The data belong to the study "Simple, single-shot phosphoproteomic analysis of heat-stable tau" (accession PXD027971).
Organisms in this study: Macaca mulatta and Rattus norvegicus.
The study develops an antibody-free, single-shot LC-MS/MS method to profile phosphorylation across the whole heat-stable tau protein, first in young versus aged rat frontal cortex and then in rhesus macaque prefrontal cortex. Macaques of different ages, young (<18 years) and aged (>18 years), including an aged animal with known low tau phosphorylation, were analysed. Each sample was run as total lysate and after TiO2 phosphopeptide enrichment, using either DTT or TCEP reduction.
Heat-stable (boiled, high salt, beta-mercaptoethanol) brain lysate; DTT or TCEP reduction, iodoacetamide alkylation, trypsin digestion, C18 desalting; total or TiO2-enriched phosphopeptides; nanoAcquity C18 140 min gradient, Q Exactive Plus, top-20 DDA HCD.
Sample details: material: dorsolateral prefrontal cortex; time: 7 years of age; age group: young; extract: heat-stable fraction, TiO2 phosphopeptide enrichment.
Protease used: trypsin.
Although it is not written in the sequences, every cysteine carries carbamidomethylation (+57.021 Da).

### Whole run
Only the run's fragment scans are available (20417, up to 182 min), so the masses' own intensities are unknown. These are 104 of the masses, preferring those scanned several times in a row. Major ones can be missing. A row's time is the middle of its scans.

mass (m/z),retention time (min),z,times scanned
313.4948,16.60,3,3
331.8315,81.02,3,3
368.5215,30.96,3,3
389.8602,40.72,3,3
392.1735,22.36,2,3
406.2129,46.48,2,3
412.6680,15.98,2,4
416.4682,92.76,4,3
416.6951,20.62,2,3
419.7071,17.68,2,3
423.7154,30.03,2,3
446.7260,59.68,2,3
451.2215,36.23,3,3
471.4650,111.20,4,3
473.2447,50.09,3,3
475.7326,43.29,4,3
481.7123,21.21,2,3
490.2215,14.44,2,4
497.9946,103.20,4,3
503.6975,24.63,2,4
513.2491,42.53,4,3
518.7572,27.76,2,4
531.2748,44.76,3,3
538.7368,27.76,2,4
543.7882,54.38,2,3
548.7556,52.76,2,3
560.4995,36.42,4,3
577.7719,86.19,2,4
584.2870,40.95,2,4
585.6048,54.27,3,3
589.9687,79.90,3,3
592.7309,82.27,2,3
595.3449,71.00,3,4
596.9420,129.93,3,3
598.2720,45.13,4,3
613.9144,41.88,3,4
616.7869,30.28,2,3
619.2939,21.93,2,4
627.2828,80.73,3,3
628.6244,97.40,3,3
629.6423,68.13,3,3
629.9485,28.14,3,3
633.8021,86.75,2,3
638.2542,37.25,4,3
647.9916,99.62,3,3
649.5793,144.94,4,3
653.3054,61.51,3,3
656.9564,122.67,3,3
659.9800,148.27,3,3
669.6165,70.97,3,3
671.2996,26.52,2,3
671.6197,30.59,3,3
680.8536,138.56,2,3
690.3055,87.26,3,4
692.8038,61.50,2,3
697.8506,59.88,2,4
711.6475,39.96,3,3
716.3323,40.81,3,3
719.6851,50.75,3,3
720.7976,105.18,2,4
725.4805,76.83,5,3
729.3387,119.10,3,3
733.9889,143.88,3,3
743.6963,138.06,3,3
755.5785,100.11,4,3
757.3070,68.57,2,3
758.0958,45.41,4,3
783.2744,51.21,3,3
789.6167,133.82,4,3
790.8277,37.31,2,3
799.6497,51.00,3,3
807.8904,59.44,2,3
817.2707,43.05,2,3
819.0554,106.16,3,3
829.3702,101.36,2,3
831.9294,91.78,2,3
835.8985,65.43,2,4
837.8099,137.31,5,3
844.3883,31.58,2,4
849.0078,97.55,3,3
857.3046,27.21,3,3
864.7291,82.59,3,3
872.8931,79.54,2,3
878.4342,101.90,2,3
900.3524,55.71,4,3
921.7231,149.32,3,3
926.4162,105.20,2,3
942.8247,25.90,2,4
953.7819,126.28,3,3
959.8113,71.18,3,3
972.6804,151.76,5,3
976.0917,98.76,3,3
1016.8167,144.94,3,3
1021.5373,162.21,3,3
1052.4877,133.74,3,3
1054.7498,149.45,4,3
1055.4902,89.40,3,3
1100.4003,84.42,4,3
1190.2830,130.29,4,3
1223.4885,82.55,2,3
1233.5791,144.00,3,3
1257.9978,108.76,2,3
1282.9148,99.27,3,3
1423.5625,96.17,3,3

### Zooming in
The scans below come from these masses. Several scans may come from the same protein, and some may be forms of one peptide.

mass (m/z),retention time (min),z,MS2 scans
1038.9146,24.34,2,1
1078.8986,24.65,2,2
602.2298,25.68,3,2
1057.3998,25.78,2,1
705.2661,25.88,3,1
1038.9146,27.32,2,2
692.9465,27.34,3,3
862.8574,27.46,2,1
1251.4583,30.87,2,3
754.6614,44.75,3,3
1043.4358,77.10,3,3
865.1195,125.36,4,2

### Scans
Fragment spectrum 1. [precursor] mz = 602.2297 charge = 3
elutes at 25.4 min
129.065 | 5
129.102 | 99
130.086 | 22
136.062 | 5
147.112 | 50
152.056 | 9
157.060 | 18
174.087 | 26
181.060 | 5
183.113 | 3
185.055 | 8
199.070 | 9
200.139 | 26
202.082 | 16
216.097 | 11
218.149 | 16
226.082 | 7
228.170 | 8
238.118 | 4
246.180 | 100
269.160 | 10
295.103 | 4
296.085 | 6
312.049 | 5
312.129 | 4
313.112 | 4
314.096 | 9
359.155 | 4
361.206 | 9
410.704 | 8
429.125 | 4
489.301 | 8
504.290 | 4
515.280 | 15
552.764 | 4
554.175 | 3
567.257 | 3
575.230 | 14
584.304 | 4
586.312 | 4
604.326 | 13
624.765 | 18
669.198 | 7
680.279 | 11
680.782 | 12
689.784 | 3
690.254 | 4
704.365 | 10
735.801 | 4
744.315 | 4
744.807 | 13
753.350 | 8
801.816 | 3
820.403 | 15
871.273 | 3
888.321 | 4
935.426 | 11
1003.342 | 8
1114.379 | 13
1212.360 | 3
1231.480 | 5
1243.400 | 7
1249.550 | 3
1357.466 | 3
Putative peptide: NSQEDS[+79.9663]EDSEDKDVK
Confidence: 99%
Protein: Nuclear casein kinase and cyclin dependent kinase substrate 1 (NUCKS1, A0A5F7ZFR6)
Fragment matches:
129.065 | 5 ?
129.102 | 99 y1-H2O
130.086 | 22 y1-NH3
136.062 | 5 ?
147.112 | 50 y1
152.056 | 9 ?
157.060 | 18 ?
174.087 | 26 a2
181.060 | 5 ?
183.113 | 3 ?
185.055 | 8 b2-NH3
199.070 | 9 ?
200.139 | 26 ?
202.082 | 16 b2
216.097 | 11 int. SQ
218.149 | 16 ?
226.082 | 7 ?
228.170 | 8 y2-H2O
238.118 | 4 ?
246.180 | 100 y2
269.160 | 10 ?
295.103 | 4 ?
296.085 | 6 ?
312.049 | 5 ?
312.129 | 4 b3-H2O
313.112 | 4 b3-NH3
314.096 | 9 ?
359.155 | 4 int. DKD
361.206 | 9 y3
410.704 | 8 y7 2+
429.125 | 4 ?
489.301 | 8 y4
504.290 | 4 ?
515.280 | 15 ?
552.764 | 4 ?
554.175 | 3 ?
567.257 | 3 ?
575.230 | 14 ?
584.304 | 4 ?
586.312 | 4 y5-H2O
604.326 | 13 y5
624.765 | 18 y11-H3PO4 2+
669.198 | 7 ?
680.279 | 11 ?
680.782 | 12 ?
689.784 | 3 ?
690.254 | 4 ?
704.365 | 10 ?
735.801 | 4 ?
744.315 | 4 ?
744.807 | 13 ?
753.350 | 8 ?
801.816 | 3 ?
820.403 | 15 y7
871.273 | 3 ?
888.321 | 4 ?
935.426 | 11 y8
1003.342 | 8 ?
1114.379 | 13 ?
1212.360 | 3 ?
1231.480 | 5 y10
1243.400 | 7 ?
1249.550 | 3 ?
1357.466 | 3 ?

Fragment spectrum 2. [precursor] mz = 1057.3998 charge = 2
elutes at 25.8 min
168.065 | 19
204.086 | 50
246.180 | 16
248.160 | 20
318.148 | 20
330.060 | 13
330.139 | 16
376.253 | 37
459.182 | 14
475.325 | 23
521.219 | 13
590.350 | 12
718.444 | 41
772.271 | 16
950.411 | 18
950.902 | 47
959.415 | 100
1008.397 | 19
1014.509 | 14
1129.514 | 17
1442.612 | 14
Putative peptide: NSQEDS[+79.9663]EDS[+79.9663]EDKDVKTK
Confidence: 98%
Protein: Nuclear casein kinase and cyclin dependent kinase substrate 1 (NUCKS1, A0A5F7ZFR6)
Fragment matches:
168.065 | 19 ?
204.086 | 50 ?
246.180 | 16 ?
248.160 | 20 y2
318.148 | 20 ?
330.060 | 13 ?
330.139 | 16 b3
376.253 | 37 y3
459.182 | 14 b4
475.325 | 23 y4
521.219 | 13 ?
590.350 | 12 y5
718.444 | 41 y6
772.271 | 16 b7-H3PO4
950.411 | 18 ?
950.902 | 47 ?
959.415 | 100 ?
1008.397 | 19 precursor-H3PO4 2+
1014.509 | 14 ?
1129.514 | 17 y9
1442.612 | 14 y12-H3PO4

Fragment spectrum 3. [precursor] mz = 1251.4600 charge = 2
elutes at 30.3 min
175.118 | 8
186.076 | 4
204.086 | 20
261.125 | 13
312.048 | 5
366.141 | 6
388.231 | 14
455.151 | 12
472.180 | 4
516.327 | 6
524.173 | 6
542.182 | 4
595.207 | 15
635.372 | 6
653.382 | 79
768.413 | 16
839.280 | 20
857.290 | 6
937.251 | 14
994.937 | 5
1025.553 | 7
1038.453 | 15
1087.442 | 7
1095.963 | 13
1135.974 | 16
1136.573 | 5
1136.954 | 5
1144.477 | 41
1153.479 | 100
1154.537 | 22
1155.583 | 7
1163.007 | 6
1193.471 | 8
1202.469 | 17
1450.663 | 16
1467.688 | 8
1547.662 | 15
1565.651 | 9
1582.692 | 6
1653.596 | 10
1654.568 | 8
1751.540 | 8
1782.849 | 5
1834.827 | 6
Putative peptide: DDSHS[+79.9663]AEDS[+79.9663]EDEKEDHKNVR
Confidence: 95%
Protein: Nuclear casein kinase and cyclin dependent kinase substrate 1 (NUCKS1, A0A5F7ZFR6)
Fragment matches:
175.118 | 8 y1
186.076 | 4 ?
204.086 | 20 ?
261.125 | 13 ?
312.048 | 5 ?
366.141 | 6 ?
388.231 | 14 y3
455.151 | 12 b4
472.180 | 4 ?
516.327 | 6 y4
524.173 | 6 b5-H3PO4
542.182 | 4 ?
595.207 | 15 b6-H3PO4
635.372 | 6 ?
653.382 | 79 y5
768.413 | 16 y6
839.280 | 20 b8-H3PO4
857.290 | 6 ?
937.251 | 14 b8
994.937 | 5 ?
1025.553 | 7 y8
1038.453 | 15 ?
1087.442 | 7 y18-H3PO4 2+
1095.963 | 13 ?
1135.974 | 16 ?
1136.573 | 5 y9-H2O
1136.954 | 5 ?
1144.477 | 41 ?
1153.479 | 100 ?
1154.537 | 22 ?
1155.583 | 7 ?
1163.007 | 6 ?
1193.471 | 8 ?
1202.469 | 17 precursor-H3PO4 2+
1450.663 | 16 ?
1467.688 | 8 y12-H3PO4
1547.662 | 15 y12-H2O
1565.651 | 9 y12
1582.692 | 6 y13-H3PO4
1653.596 | 10 ?
1654.568 | 8 ?
1751.540 | 8 b15-H3PO4
1782.849 | 5 ?
1834.827 | 6 ?

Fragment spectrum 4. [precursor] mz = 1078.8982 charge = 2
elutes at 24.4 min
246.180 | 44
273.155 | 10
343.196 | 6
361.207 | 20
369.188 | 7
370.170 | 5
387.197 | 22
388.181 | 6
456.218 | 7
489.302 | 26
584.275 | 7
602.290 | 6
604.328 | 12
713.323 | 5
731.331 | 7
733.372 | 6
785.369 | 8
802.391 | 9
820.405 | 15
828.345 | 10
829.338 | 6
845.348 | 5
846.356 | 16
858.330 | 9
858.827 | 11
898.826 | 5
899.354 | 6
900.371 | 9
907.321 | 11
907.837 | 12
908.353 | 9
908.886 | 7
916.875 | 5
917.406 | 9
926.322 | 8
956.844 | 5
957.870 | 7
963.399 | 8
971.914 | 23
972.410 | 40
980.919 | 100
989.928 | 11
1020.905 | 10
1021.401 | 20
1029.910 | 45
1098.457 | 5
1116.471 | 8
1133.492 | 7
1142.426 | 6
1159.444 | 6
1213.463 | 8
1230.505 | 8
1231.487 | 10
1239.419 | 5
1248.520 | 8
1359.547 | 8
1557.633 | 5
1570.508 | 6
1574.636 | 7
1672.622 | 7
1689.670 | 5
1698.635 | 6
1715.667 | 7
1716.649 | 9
Putative peptide: SGKNSQEDS[+79.9663]EDS[+79.9663]EDKDVK
Confidence: 45%
Next best: SGKNS[+79.9663]QEDSEDS[+79.9663]EDKDVK (confidence 40%); SGKNS[+79.9663]QEDS[+79.9663]EDSEDKDVK (confidence 10%)
Positional isomers that this scan does not fully resolve.
Protein: Nuclear casein kinase and cyclin dependent kinase substrate 1 (NUCKS1, A0A5F7ZFR6)
Fragment matches, assuming the first:
246.180 | 44 y2
273.155 | 10 b3
343.196 | 6 y3-H2O
361.207 | 20 y3
369.188 | 7 b4-H2O
370.170 | 5 b4-NH3
387.197 | 22 b4
388.181 | 6 ?
456.218 | 7 b5-H2O
489.302 | 26 y4
584.275 | 7 b6-H2O
602.290 | 6 b6
604.328 | 12 y5
713.323 | 5 b7-H2O
731.331 | 7 b7
733.372 | 6 y6
785.369 | 8 ?
802.391 | 9 y7-H3PO4
820.405 | 15 ?
828.345 | 10 b8-H2O
829.338 | 6 b8-NH3
845.348 | 5 ?
846.356 | 16 b8
858.330 | 9 ?
858.827 | 11 ?
898.826 | 5 ?
899.354 | 6 ?
900.371 | 9 y7
907.321 | 11 b16-H3PO4 2+
907.837 | 12 ?
908.353 | 9 ?
908.886 | 7 ?
916.875 | 5 ?
917.406 | 9 ?
926.322 | 8 ?
956.844 | 5 ?
957.870 | 7 ?
963.399 | 8 ?
971.914 | 23 ?
972.410 | 40 ?
980.919 | 100 ?
989.928 | 11 ?
1020.905 | 10 ?
1021.401 | 20 ?
1029.910 | 45 precursor-H3PO4 2+
1098.457 | 5 ?
1116.471 | 8 ?
1133.492 | 7 ?
1142.426 | 6 ?
1159.444 | 6 b11-H3PO4
1213.463 | 8 y10-H3PO4
1230.505 | 8 ?
1231.487 | 10 ?
1239.419 | 5 b11-H2O
1248.520 | 8 ?
1359.547 | 8 ?
1557.633 | 5 ?
1570.508 | 6 b14-H3PO4
1574.636 | 7 ?
1672.622 | 7 y14-H3PO4
1689.670 | 5 ?
1698.635 | 6 ?
1715.667 | 7 ?
1716.649 | 9 ?

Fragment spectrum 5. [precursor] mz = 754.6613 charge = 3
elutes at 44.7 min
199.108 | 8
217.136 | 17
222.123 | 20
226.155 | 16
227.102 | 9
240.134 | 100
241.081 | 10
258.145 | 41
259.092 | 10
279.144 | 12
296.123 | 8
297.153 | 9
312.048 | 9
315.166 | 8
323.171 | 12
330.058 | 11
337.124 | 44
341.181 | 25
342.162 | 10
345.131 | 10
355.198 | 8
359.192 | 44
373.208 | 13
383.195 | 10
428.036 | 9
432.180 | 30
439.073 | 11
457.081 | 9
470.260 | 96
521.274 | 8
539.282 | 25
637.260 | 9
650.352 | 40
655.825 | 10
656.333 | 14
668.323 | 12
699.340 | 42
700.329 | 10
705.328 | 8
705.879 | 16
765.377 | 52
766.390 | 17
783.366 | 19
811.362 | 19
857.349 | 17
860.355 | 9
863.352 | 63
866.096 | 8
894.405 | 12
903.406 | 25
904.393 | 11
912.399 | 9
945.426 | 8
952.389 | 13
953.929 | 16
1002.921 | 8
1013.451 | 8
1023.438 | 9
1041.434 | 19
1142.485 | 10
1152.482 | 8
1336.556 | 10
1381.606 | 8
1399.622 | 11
Putative peptide: EKTPSPKEEDEEPES[+79.9663]PPEK
Confidence: 99%
Protein: Nuclear casein kinase and cyclin dependent kinase substrate 1 (NUCKS1, A0A5F7ZFR6)
Fragment matches:
199.108 | 8 int. TP
217.136 | 17 ?
222.123 | 20 ?
226.155 | 16 int. PK
227.102 | 9 int. EP
240.134 | 100 b2-H2O
241.081 | 10 int. EE-H2O
258.145 | 41 b2
259.092 | 10 int. EE
279.144 | 12 ?
296.123 | 8 ?
297.153 | 9 ?
312.048 | 9 ?
315.166 | 8 ?
323.171 | 12 ?
330.058 | 11 ?
337.124 | 44 ?
341.181 | 25 b3-H2O
342.162 | 10 b3-NH3
345.131 | 10 ?
355.198 | 8 y3-H2O
359.192 | 44 b3
373.208 | 13 y3
383.195 | 10 y7-H3PO4 2+
428.036 | 9 ?
432.180 | 30 y7 2+
439.073 | 11 ?
457.081 | 9 ?
470.260 | 96 y4
521.274 | 8 ?
539.282 | 25 y5-H3PO4
637.260 | 9 y5
650.352 | 40 ?
655.825 | 10 ?
656.333 | 14 ?
668.323 | 12 y6-H3PO4
699.340 | 42 ?
700.329 | 10 ?
705.328 | 8 ?
705.879 | 16 ?
765.377 | 52 y7-H3PO4
766.390 | 17 ?
783.366 | 19 ?
811.362 | 19 y14-H3PO4 2+
857.349 | 17 ?
860.355 | 9 y14 2+
863.352 | 63 y7
866.096 | 8 ?
894.405 | 12 ?
903.406 | 25 y16-H3PO4 2+
904.393 | 11 ?
912.399 | 9 ?
945.426 | 8 ?
952.389 | 13 y16 2+
953.929 | 16 y17-H3PO4 2+
1002.921 | 8 y17 2+
1013.451 | 8 ?
1023.438 | 9 ?
1041.434 | 19 ?
1142.485 | 10 ?
1152.482 | 8 ?
1336.556 | 10 ?
1381.606 | 8 b12-H2O
1399.622 | 11 b12

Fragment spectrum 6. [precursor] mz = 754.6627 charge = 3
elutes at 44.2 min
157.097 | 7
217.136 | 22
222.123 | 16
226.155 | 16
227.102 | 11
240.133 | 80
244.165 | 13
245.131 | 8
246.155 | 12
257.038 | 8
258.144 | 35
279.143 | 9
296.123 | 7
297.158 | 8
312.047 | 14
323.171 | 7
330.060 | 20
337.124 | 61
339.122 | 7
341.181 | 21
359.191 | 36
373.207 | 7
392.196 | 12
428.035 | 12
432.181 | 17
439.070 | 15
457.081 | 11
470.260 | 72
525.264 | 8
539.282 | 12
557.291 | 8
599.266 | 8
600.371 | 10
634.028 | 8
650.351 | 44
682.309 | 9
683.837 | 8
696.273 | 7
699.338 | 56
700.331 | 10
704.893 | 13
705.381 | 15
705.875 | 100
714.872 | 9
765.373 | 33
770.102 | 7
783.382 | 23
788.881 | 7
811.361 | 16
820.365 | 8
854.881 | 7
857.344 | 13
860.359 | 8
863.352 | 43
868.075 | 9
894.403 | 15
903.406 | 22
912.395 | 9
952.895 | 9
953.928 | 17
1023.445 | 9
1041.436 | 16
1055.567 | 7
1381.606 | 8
Same precursor as scan 5. Recurring here: scan 5's b2, b3, y3, y4, y7, y7 2+ and y14 2+.
Putative peptide: EKTPSPKEEDEEPES[+79.9663]PPEK
Confidence: 75%
Next best: EKTPS[+79.9663]PKEEDEEPESPPEK (confidence 20%)
Positional isomers that this scan does not fully resolve.
Protein: Nuclear casein kinase and cyclin dependent kinase substrate 1 (NUCKS1, A0A5F7ZFR6)
Fragment matches, assuming the first:
157.097 | 7 ?
217.136 | 22 ?
222.123 | 16 ?
226.155 | 16 ?
227.102 | 11 ?
240.133 | 80 b2-H2O
244.165 | 13 ?
245.131 | 8 ?
246.155 | 12 ?
257.038 | 8 ?
258.144 | 35 b2
279.143 | 9 ?
296.123 | 7 ?
297.158 | 8 ?
312.047 | 14 ?
323.171 | 7 ?
330.060 | 20 ?
337.124 | 61 ?
339.122 | 7 ?
341.181 | 21 b3-H2O
359.191 | 36 b3
373.207 | 7 y3
392.196 | 12 ?
428.035 | 12 ?
432.181 | 17 y7 2+
439.070 | 15 ?
457.081 | 11 ?
470.260 | 72 y4
525.264 | 8 b5-H2O
539.282 | 12 y5-H3PO4
557.291 | 8 ?
599.266 | 8 int. PKEED
600.371 | 10 ?
634.028 | 8 ?
650.351 | 44 ?
682.309 | 9 ?
683.837 | 8 ?
696.273 | 7 ?
699.338 | 56 ?
700.331 | 10 ?
704.893 | 13 ?
705.381 | 15 ?
705.875 | 100 ?
714.872 | 9 ?
765.373 | 33 y7-H3PO4
770.102 | 7 ?
783.382 | 23 ?
788.881 | 7 ?
811.361 | 16 y14-H3PO4 2+
820.365 | 8 ?
854.881 | 7 y15-H3PO4 2+
857.344 | 13 ?
860.359 | 8 y14 2+
863.352 | 43 y7
868.075 | 9 ?
894.403 | 15 ?
903.406 | 22 y16-H3PO4 2+
912.395 | 9 ?
952.895 | 9 ?
953.928 | 17 y17-H3PO4 2+
1023.445 | 9 ?
1041.436 | 16 ?
1055.567 | 7 ?
1381.606 | 8 b12-H2O

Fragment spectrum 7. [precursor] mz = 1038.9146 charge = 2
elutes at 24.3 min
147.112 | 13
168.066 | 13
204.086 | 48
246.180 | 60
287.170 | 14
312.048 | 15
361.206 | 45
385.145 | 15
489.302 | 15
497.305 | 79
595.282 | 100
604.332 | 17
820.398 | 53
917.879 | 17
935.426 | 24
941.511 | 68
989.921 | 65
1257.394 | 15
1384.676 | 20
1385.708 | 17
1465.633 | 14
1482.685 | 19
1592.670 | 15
Putative peptide: SGKNS[+79.9663]QEDSEDSEDKDVK
Confidence: 35%
Next best: SGKNSQEDS[+79.9663]EDSEDKDVK (confidence 35%); S[+79.9663]GKNSQEDSEDSEDKDVK (confidence 20%)
Positional isomers that this scan does not fully resolve.
Protein: Nuclear casein kinase and cyclin dependent kinase substrate 1 (NUCKS1, A0A5F7ZFR6)
Fragment matches, assuming the first:
147.112 | 13 y1
168.066 | 13 ?
204.086 | 48 ?
246.180 | 60 y2
287.170 | 14 ?
312.048 | 15 ?
361.206 | 45 y3
385.145 | 15 ?
489.302 | 15 y4
497.305 | 79 ?
595.282 | 100 ?
604.332 | 17 y5
820.398 | 53 y7
917.879 | 17 ?
935.426 | 24 y8
941.511 | 68 ?
989.921 | 65 precursor-H3PO4 2+
1257.394 | 15 ?
1384.676 | 20 ?
1385.708 | 17 ?
1465.633 | 14 ?
1482.685 | 19 ?
1592.670 | 15 ?

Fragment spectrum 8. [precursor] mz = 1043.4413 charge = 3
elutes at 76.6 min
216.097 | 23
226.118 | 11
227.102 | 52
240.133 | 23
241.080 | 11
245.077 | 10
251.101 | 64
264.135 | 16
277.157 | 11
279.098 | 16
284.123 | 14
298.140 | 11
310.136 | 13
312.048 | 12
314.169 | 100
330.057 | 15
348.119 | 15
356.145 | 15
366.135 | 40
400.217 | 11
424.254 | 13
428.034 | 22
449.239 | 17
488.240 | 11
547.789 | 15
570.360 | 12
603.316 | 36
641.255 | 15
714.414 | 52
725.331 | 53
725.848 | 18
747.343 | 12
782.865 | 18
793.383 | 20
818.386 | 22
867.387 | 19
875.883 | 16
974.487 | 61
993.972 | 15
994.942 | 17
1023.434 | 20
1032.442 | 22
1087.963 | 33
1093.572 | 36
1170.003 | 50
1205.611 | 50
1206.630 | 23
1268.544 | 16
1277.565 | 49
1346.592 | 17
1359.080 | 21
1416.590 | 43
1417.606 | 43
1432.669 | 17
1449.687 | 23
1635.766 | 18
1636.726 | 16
Putative peptide: VVDYSQFQES[+79.9663]DDADEDYGRDSGPPTKK
Confidence: 90%
Protein: Nuclear casein kinase and cyclin dependent kinase substrate 1 (NUCKS1, A0A5F7ZFR6)
Fragment matches:
216.097 | 23 ?
226.118 | 11 ?
227.102 | 52 ?
240.133 | 23 ?
241.080 | 11 ?
245.077 | 10 ?
251.101 | 64 ?
264.135 | 16 ?
277.157 | 11 ?
279.098 | 16 ?
284.123 | 14 ?
298.140 | 11 ?
310.136 | 13 ?
312.048 | 12 ?
314.169 | 100 b3
330.057 | 15 ?
348.119 | 15 ?
356.145 | 15 ?
366.135 | 40 ?
400.217 | 11 ?
424.254 | 13 int. PPTK
428.034 | 22 ?
449.239 | 17 ?
488.240 | 11 ?
547.789 | 15 ?
570.360 | 12 y5
603.316 | 36 y11 2+
641.255 | 15 ?
714.414 | 52 y7
725.331 | 53 ?
725.848 | 18 ?
747.343 | 12 ?
782.865 | 18 y14 2+
793.383 | 20 ?
818.386 | 22 y15 2+
867.387 | 19 y16-NH3 2+
875.883 | 16 y16 2+
974.487 | 61 ?
993.972 | 15 ?
994.942 | 17 ?
1023.434 | 20 ?
1032.442 | 22 y19-H3PO4 2+
1087.963 | 33 ?
1093.572 | 36 ?
1170.003 | 50 y21-H3PO4 2+
1205.611 | 50 y11
1206.630 | 23 ?
1268.544 | 16 ?
1277.565 | 49 y23-H3PO4 2+
1346.592 | 17 ?
1359.080 | 21 y24-H3PO4 2+
1416.590 | 43 y25-H3PO4 2+
1417.606 | 43 ?
1432.669 | 17 y13-NH3
1449.687 | 23 y13
1635.766 | 18 y15
1636.726 | 16 ?

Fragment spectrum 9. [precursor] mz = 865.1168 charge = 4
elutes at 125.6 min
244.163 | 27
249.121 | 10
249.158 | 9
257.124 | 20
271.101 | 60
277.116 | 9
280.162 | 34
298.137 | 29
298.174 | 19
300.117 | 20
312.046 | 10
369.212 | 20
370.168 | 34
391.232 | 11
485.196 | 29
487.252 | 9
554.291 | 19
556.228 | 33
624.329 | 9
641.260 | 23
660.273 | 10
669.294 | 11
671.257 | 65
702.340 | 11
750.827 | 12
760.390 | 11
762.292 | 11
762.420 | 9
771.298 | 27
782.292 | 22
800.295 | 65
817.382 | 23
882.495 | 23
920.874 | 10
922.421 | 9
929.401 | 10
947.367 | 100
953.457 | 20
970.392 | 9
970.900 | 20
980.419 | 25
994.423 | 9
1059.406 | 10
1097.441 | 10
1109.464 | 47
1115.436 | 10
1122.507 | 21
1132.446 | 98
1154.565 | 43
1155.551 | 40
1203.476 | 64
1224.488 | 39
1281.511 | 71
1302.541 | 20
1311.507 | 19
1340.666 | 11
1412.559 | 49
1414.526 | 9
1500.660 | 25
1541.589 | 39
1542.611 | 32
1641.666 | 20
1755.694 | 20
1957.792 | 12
Putative peptide: TEDSIRDYEDGMEVDTTPTVAGQFEDADVDH
Confidence: 99%
Protein: Methylosome subunit pICln (CLNS1A, A0A1D5QSS3)
Fragment matches:
244.163 | 27 ?
249.121 | 10 int. FE-CO
249.158 | 9 ?
257.124 | 20 int. AGQ
271.101 | 60 y2
277.116 | 9 int. FE
280.162 | 34 int. PTV-H2O
298.137 | 29 ?
298.174 | 19 int. PTV
300.117 | 20 ?
312.046 | 10 ?
369.212 | 20 int. PTVA
370.168 | 34 y3
391.232 | 11 ?
485.196 | 29 y4
487.252 | 9 ?
554.291 | 19 int. PTVAGQ
556.228 | 33 y5
624.329 | 9 ?
641.260 | 23 b11 2+
660.273 | 10 ?
669.294 | 11 ?
671.257 | 65 y6
702.340 | 11 b6
750.827 | 12 y14 2+
760.390 | 11 ?
762.292 | 11 b13-H2O 2+
762.420 | 9 ?
771.298 | 27 b13 2+
782.292 | 22 y7-H2O
800.295 | 65 y7
817.382 | 23 ?
882.495 | 23 ?
920.874 | 10 ?
922.421 | 9 ?
929.401 | 10 ?
947.367 | 100 y8
953.457 | 20 ?
970.392 | 9 b17-H2O 2+
970.900 | 20 b17-H2O 2+ isotope
980.419 | 25 b8
994.423 | 9 ?
1059.406 | 10 ?
1097.441 | 10 ?
1109.464 | 47 b9
1115.436 | 10 y10-NH3
1122.507 | 21 ?
1132.446 | 98 y10
1154.565 | 43 ?
1155.551 | 40 ?
1203.476 | 64 y11
1224.488 | 39 b10
1281.511 | 71 b11
1302.541 | 20 y12
1311.507 | 19 ?
1340.666 | 11 ?
1412.559 | 49 b12
1414.526 | 9 ?
1500.660 | 25 y14
1541.589 | 39 b13
1542.611 | 32 ?
1641.666 | 20 ?
1755.694 | 20 b15
1957.792 | 12 b17

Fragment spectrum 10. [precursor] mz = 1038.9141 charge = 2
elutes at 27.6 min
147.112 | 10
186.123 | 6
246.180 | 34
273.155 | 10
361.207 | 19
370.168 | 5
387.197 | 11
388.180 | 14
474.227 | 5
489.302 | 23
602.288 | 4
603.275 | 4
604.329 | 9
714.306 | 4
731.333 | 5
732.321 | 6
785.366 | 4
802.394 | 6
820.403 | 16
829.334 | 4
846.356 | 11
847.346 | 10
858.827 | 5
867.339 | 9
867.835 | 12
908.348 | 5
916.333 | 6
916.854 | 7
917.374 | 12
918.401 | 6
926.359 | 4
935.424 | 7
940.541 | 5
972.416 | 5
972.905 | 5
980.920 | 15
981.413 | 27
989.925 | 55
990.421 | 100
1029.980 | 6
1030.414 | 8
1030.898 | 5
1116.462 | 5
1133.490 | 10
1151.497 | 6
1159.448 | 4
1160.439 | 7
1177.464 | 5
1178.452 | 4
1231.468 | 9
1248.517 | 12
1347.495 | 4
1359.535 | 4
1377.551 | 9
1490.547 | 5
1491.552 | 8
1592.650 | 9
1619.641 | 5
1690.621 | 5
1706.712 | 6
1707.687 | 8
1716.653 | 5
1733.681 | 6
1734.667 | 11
Relative to scan 1, this peptide measures about 272.15 Da heavier. Recurring here: that scan's y1, y2, y3, y4, y5, y7, y8 and y10. Moved by the same mass: scan 1's b2 to 474.227 (b5 here).
Putative peptide: SGKNSQEDS[+79.9663]EDSEDKDVK
Confidence: 98%
Protein: Nuclear casein kinase and cyclin dependent kinase substrate 1 (NUCKS1, A0A5F7ZFR6)
Fragment matches:
147.112 | 10 y1
186.123 | 6 int. GK
246.180 | 34 y2
273.155 | 10 b3
361.207 | 19 y3
370.168 | 5 b4-NH3
387.197 | 11 b4
388.180 | 14 ?
474.227 | 5 b5
489.302 | 23 y4
602.288 | 4 b6
603.275 | 4 ?
604.329 | 9 y5
714.306 | 4 b7-NH3
731.333 | 5 b7
732.321 | 6 ?
785.366 | 4 ?
802.394 | 6 y7-H2O
820.403 | 16 y7
829.334 | 4 b8-NH3
846.356 | 11 b8
847.346 | 10 ?
858.827 | 5 ?
867.339 | 9 b16-H3PO4 2+
867.835 | 12 b16-H3PO4 2+ isotope
908.348 | 5 ?
916.333 | 6 b16 2+
916.854 | 7 ?
917.374 | 12 ?
918.401 | 6 y8-NH3
926.359 | 4 ?
935.424 | 7 y8
940.541 | 5 ?
972.416 | 5 ?
972.905 | 5 ?
980.920 | 15 ?
981.413 | 27 ?
989.925 | 55 precursor-H3PO4 2+
990.421 | 100 precursor-H3PO4 2+ isotope
1029.980 | 6 ?
1030.414 | 8 ?
1030.898 | 5 ?
1116.462 | 5 ?
1133.490 | 10 y10-H3PO4
1151.497 | 6 ?
1159.448 | 4 b11-H3PO4
1160.439 | 7 ?
1177.464 | 5 ?
1178.452 | 4 ?
1231.468 | 9 y10
1248.517 | 12 y11-H3PO4
1347.495 | 4 ?
1359.535 | 4 ?
1377.551 | 9 y12-H3PO4
1490.547 | 5 b14-H3PO4
1491.552 | 8 b14-H3PO4 isotope
1592.650 | 9 y14-H3PO4
1619.641 | 5 ?
1690.621 | 5 y14
1706.712 | 6 ?
1707.687 | 8 ?
1716.653 | 5 ?
1733.681 | 6 b16-H3PO4
1734.667 | 11 ?

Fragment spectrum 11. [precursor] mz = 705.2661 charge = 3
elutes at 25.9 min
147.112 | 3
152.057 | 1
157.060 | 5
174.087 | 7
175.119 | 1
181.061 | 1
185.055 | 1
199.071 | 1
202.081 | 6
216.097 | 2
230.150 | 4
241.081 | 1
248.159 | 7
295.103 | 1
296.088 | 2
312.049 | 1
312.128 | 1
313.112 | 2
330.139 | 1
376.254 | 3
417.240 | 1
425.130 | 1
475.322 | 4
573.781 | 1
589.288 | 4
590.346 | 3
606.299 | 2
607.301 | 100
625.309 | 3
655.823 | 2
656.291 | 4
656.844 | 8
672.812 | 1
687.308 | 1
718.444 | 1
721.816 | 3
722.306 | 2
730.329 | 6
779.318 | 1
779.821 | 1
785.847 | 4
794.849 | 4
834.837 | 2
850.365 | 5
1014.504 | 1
The same neutral mass as scan 2, in a different charge state and at about the same time. Recurring here: that scan's b3, y2, y3, y4, y5 and y6.
Putative peptide: NSQEDS[+79.9663]EDS[+79.9663]EDKDVKTK
Confidence: 99%
Protein: Nuclear casein kinase and cyclin dependent kinase substrate 1 (NUCKS1, A0A5F7ZFR6)
Fragment matches:
147.112 | 3 y1
152.057 | 1 ?
157.060 | 5 ?
174.087 | 7 a2
175.119 | 1 ?
181.061 | 1 ?
185.055 | 1 b2-NH3
199.071 | 1 ?
202.081 | 6 b2
216.097 | 2 ?
230.150 | 4 y2-H2O
241.081 | 1 ?
248.159 | 7 y2
295.103 | 1 ?
296.088 | 2 ?
312.049 | 1 ?
312.128 | 1 b3-H2O
313.112 | 2 b3-NH3
330.139 | 1 b3
376.254 | 3 y3
417.240 | 1 y7 2+
425.130 | 1 ?
475.322 | 4 y4
573.781 | 1 y10-H3PO4 2+
589.288 | 4 ?
590.346 | 3 y5
606.299 | 2 ?
607.301 | 100 ?
625.309 | 3 ?
655.823 | 2 ?
656.291 | 4 ?
656.844 | 8 ?
672.812 | 1 ?
687.308 | 1 ?
718.444 | 1 y6
721.816 | 3 ?
722.306 | 2 ?
730.329 | 6 ?
779.318 | 1 y13-H3PO4 2+
779.821 | 1 y13-H3PO4 2+ isotope
785.847 | 4 ?
794.849 | 4 ?
834.837 | 2 ?
850.365 | 5 ?
1014.504 | 1 ?

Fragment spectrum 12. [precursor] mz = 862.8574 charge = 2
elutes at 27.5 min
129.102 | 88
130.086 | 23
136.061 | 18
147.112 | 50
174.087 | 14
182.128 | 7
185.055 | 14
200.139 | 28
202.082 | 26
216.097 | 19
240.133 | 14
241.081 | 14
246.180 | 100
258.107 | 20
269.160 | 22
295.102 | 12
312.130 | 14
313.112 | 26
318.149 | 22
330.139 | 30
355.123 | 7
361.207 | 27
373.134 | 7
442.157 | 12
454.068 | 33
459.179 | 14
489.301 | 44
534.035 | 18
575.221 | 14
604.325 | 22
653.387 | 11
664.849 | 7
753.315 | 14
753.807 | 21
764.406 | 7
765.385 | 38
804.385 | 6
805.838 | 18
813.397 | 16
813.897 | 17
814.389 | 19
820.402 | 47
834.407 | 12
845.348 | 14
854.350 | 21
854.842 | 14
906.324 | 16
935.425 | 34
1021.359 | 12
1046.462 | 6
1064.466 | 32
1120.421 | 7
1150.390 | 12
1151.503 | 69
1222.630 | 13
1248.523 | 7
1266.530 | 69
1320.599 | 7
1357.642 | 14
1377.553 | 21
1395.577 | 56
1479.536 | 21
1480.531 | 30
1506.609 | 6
Relative to scan 1, this peptide measures about 79.97 Da lighter. Shared peaks include scan 1's b2, y1, y2, y3, y4, y5, y7 and y8. Shifted by that mass: that scan's y10 to 1151.503.
Putative peptide: NSQEDSEDSEDKDVK
Confidence: 99%
Protein: Nuclear casein kinase and cyclin dependent kinase substrate 1 (NUCKS1, A0A5F7ZFR6)
Fragment matches:
129.102 | 88 y1-H2O
130.086 | 23 y1-NH3
136.061 | 18 ?
147.112 | 50 y1
174.087 | 14 a2
182.128 | 7 ?
185.055 | 14 b2-NH3
200.139 | 28 ?
202.082 | 26 b2
216.097 | 19 int. SQ
240.133 | 14 ?
241.081 | 14 ?
246.180 | 100 y2
258.107 | 20 int. QE
269.160 | 22 ?
295.102 | 12 ?
312.130 | 14 b3-H2O
313.112 | 26 b3-NH3
318.149 | 22 ?
330.139 | 30 b3
355.123 | 7 int. QED-H2O
361.207 | 27 y3
373.134 | 7 int. QED
442.157 | 12 b4-NH3
454.068 | 33 ?
459.179 | 14 b4
489.301 | 44 y4
534.035 | 18 ?
575.221 | 14 ?
604.325 | 22 y5
653.387 | 11 ?
664.849 | 7 ?
753.315 | 14 y13-H2O 2+
753.807 | 21 y13-NH3 2+
764.406 | 7 ?
765.385 | 38 ?
804.385 | 6 ?
805.838 | 18 y14 2+
813.397 | 16 ?
813.897 | 17 ?
814.389 | 19 ?
820.402 | 47 y7
834.407 | 12 ?
845.348 | 14 ?
854.350 | 21 precursor-NH3 2+
854.842 | 14 ?
906.324 | 16 ?
935.425 | 34 y8
1021.359 | 12 ?
1046.462 | 6 y9-H2O
1064.466 | 32 y9
1120.421 | 7 ?
1150.390 | 12 ?
1151.503 | 69 y10
1222.630 | 13 ?
1248.523 | 7 y11-H2O
1266.530 | 69 y11
1320.599 | 7 ?
1357.642 | 14 ?
1377.553 | 21 y12-H2O
1395.577 | 56 y12
1479.536 | 21 b13
1480.531 | 30 b13 isotope
1506.609 | 6 y13-NH3

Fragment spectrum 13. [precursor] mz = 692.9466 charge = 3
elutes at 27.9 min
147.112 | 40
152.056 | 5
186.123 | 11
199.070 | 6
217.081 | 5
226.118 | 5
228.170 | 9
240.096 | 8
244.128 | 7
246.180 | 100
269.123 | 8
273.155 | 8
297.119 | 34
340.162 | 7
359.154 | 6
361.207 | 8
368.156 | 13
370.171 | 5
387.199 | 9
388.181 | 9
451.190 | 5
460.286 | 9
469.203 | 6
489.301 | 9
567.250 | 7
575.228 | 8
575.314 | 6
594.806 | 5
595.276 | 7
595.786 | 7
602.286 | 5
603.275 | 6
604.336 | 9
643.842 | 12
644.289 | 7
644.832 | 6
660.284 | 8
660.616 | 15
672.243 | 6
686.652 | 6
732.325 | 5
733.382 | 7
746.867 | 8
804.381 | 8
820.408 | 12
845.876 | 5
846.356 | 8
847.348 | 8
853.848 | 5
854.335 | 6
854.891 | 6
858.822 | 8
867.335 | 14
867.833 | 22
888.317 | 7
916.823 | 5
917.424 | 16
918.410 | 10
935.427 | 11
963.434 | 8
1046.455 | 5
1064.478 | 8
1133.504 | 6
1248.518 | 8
The same neutral mass as scan 10, at another charge and at about the same time. Recurring here: scan 10's b8, y1, y2, y3, y4, y5, y7 and y8.
Putative peptide: SGKNSQEDS[+79.9663]EDSEDKDVK
Confidence: 98%
Protein: Nuclear casein kinase and cyclin dependent kinase substrate 1 (NUCKS1, A0A5F7ZFR6)
Fragment matches:
147.112 | 40 y1
152.056 | 5 ?
186.123 | 11 int. GK
199.070 | 6 int. SE-H2O
217.081 | 5 int. SE
226.118 | 5 ?
228.170 | 9 y2-H2O
240.096 | 8 ?
244.128 | 7 int. DK
246.180 | 100 y2
269.123 | 8 ?
273.155 | 8 b3
297.119 | 34 ?
340.162 | 7 ?
359.154 | 6 int. DKD
361.207 | 8 y3
368.156 | 13 ?
370.171 | 5 b4-NH3
387.199 | 9 b4
388.181 | 9 ?
451.190 | 5 ?
460.286 | 9 ?
469.203 | 6 ?
489.301 | 9 y4
567.250 | 7 y10-H3PO4 2+
575.228 | 8 ?
575.314 | 6 ?
594.806 | 5 ?
595.276 | 7 ?
595.786 | 7 ?
602.286 | 5 b6
603.275 | 6 ?
604.336 | 9 y5
643.842 | 12 ?
644.289 | 7 ?
644.832 | 6 ?
660.284 | 8 precursor-H3PO4 3+
660.616 | 15 precursor-H3PO4 3+ isotope
672.243 | 6 ?
686.652 | 6 ?
732.325 | 5 ?
733.382 | 7 ?
746.867 | 8 ?
804.381 | 8 ?
820.408 | 12 y7
845.876 | 5 ?
846.356 | 8 b8
847.348 | 8 ?
853.848 | 5 y15-H3PO4 2+
854.335 | 6 ?
854.891 | 6 ?
858.822 | 8 b15 2+
867.335 | 14 b16-H3PO4 2+
867.833 | 22 b16-H3PO4 2+ isotope
888.317 | 7 ?
916.823 | 5 ?
917.424 | 16 y8-H2O
918.410 | 10 y8-NH3
935.427 | 11 y8
963.434 | 8 ?
1046.455 | 5 y9-H2O
1064.478 | 8 y9
1133.504 | 6 y10-H3PO4
1248.518 | 8 y11-H3PO4

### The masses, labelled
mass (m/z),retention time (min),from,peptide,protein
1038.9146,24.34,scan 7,SGKNS[+79.9663]QEDSEDSEDKDVK (site uncertain),NUCKS1
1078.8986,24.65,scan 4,SGKNSQEDS[+79.9663]EDS[+79.9663]EDKDVK (site uncertain),NUCKS1
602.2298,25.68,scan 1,NSQEDS[+79.9663]EDSEDKDVK,NUCKS1
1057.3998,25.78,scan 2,NSQEDS[+79.9663]EDS[+79.9663]EDKDVKTK,NUCKS1
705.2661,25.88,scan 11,NSQEDS[+79.9663]EDS[+79.9663]EDKDVKTK,NUCKS1
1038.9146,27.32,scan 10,SGKNSQEDS[+79.9663]EDSEDKDVK,NUCKS1
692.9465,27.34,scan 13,SGKNSQEDS[+79.9663]EDSEDKDVK,NUCKS1
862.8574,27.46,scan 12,NSQEDSEDSEDKDVK,NUCKS1
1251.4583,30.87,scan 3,DDSHS[+79.9663]AEDS[+79.9663]EDEKEDHKNVR,NUCKS1
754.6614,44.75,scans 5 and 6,EKTPSPKEEDEEPES[+79.9663]PPEK,NUCKS1
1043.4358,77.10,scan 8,VVDYSQFQES[+79.9663]DDADEDYGRDSGPPTKK,NUCKS1
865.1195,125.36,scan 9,TEDSIRDYEDGMEVDTTPTVAGQFEDADVDH,CLNS1A

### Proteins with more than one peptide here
- Scans 1, 2, 3, 4, 5, 6, 7, 8, 10, 11, 12 and 13: 6 peptides of Nuclear casein kinase and cyclin dependent kinase substrate 1 (NUCKS1, A0A5F7ZFR6). These scans cover residues 15-41, 55-74, 76-95 and 205-223 of its 248 residues.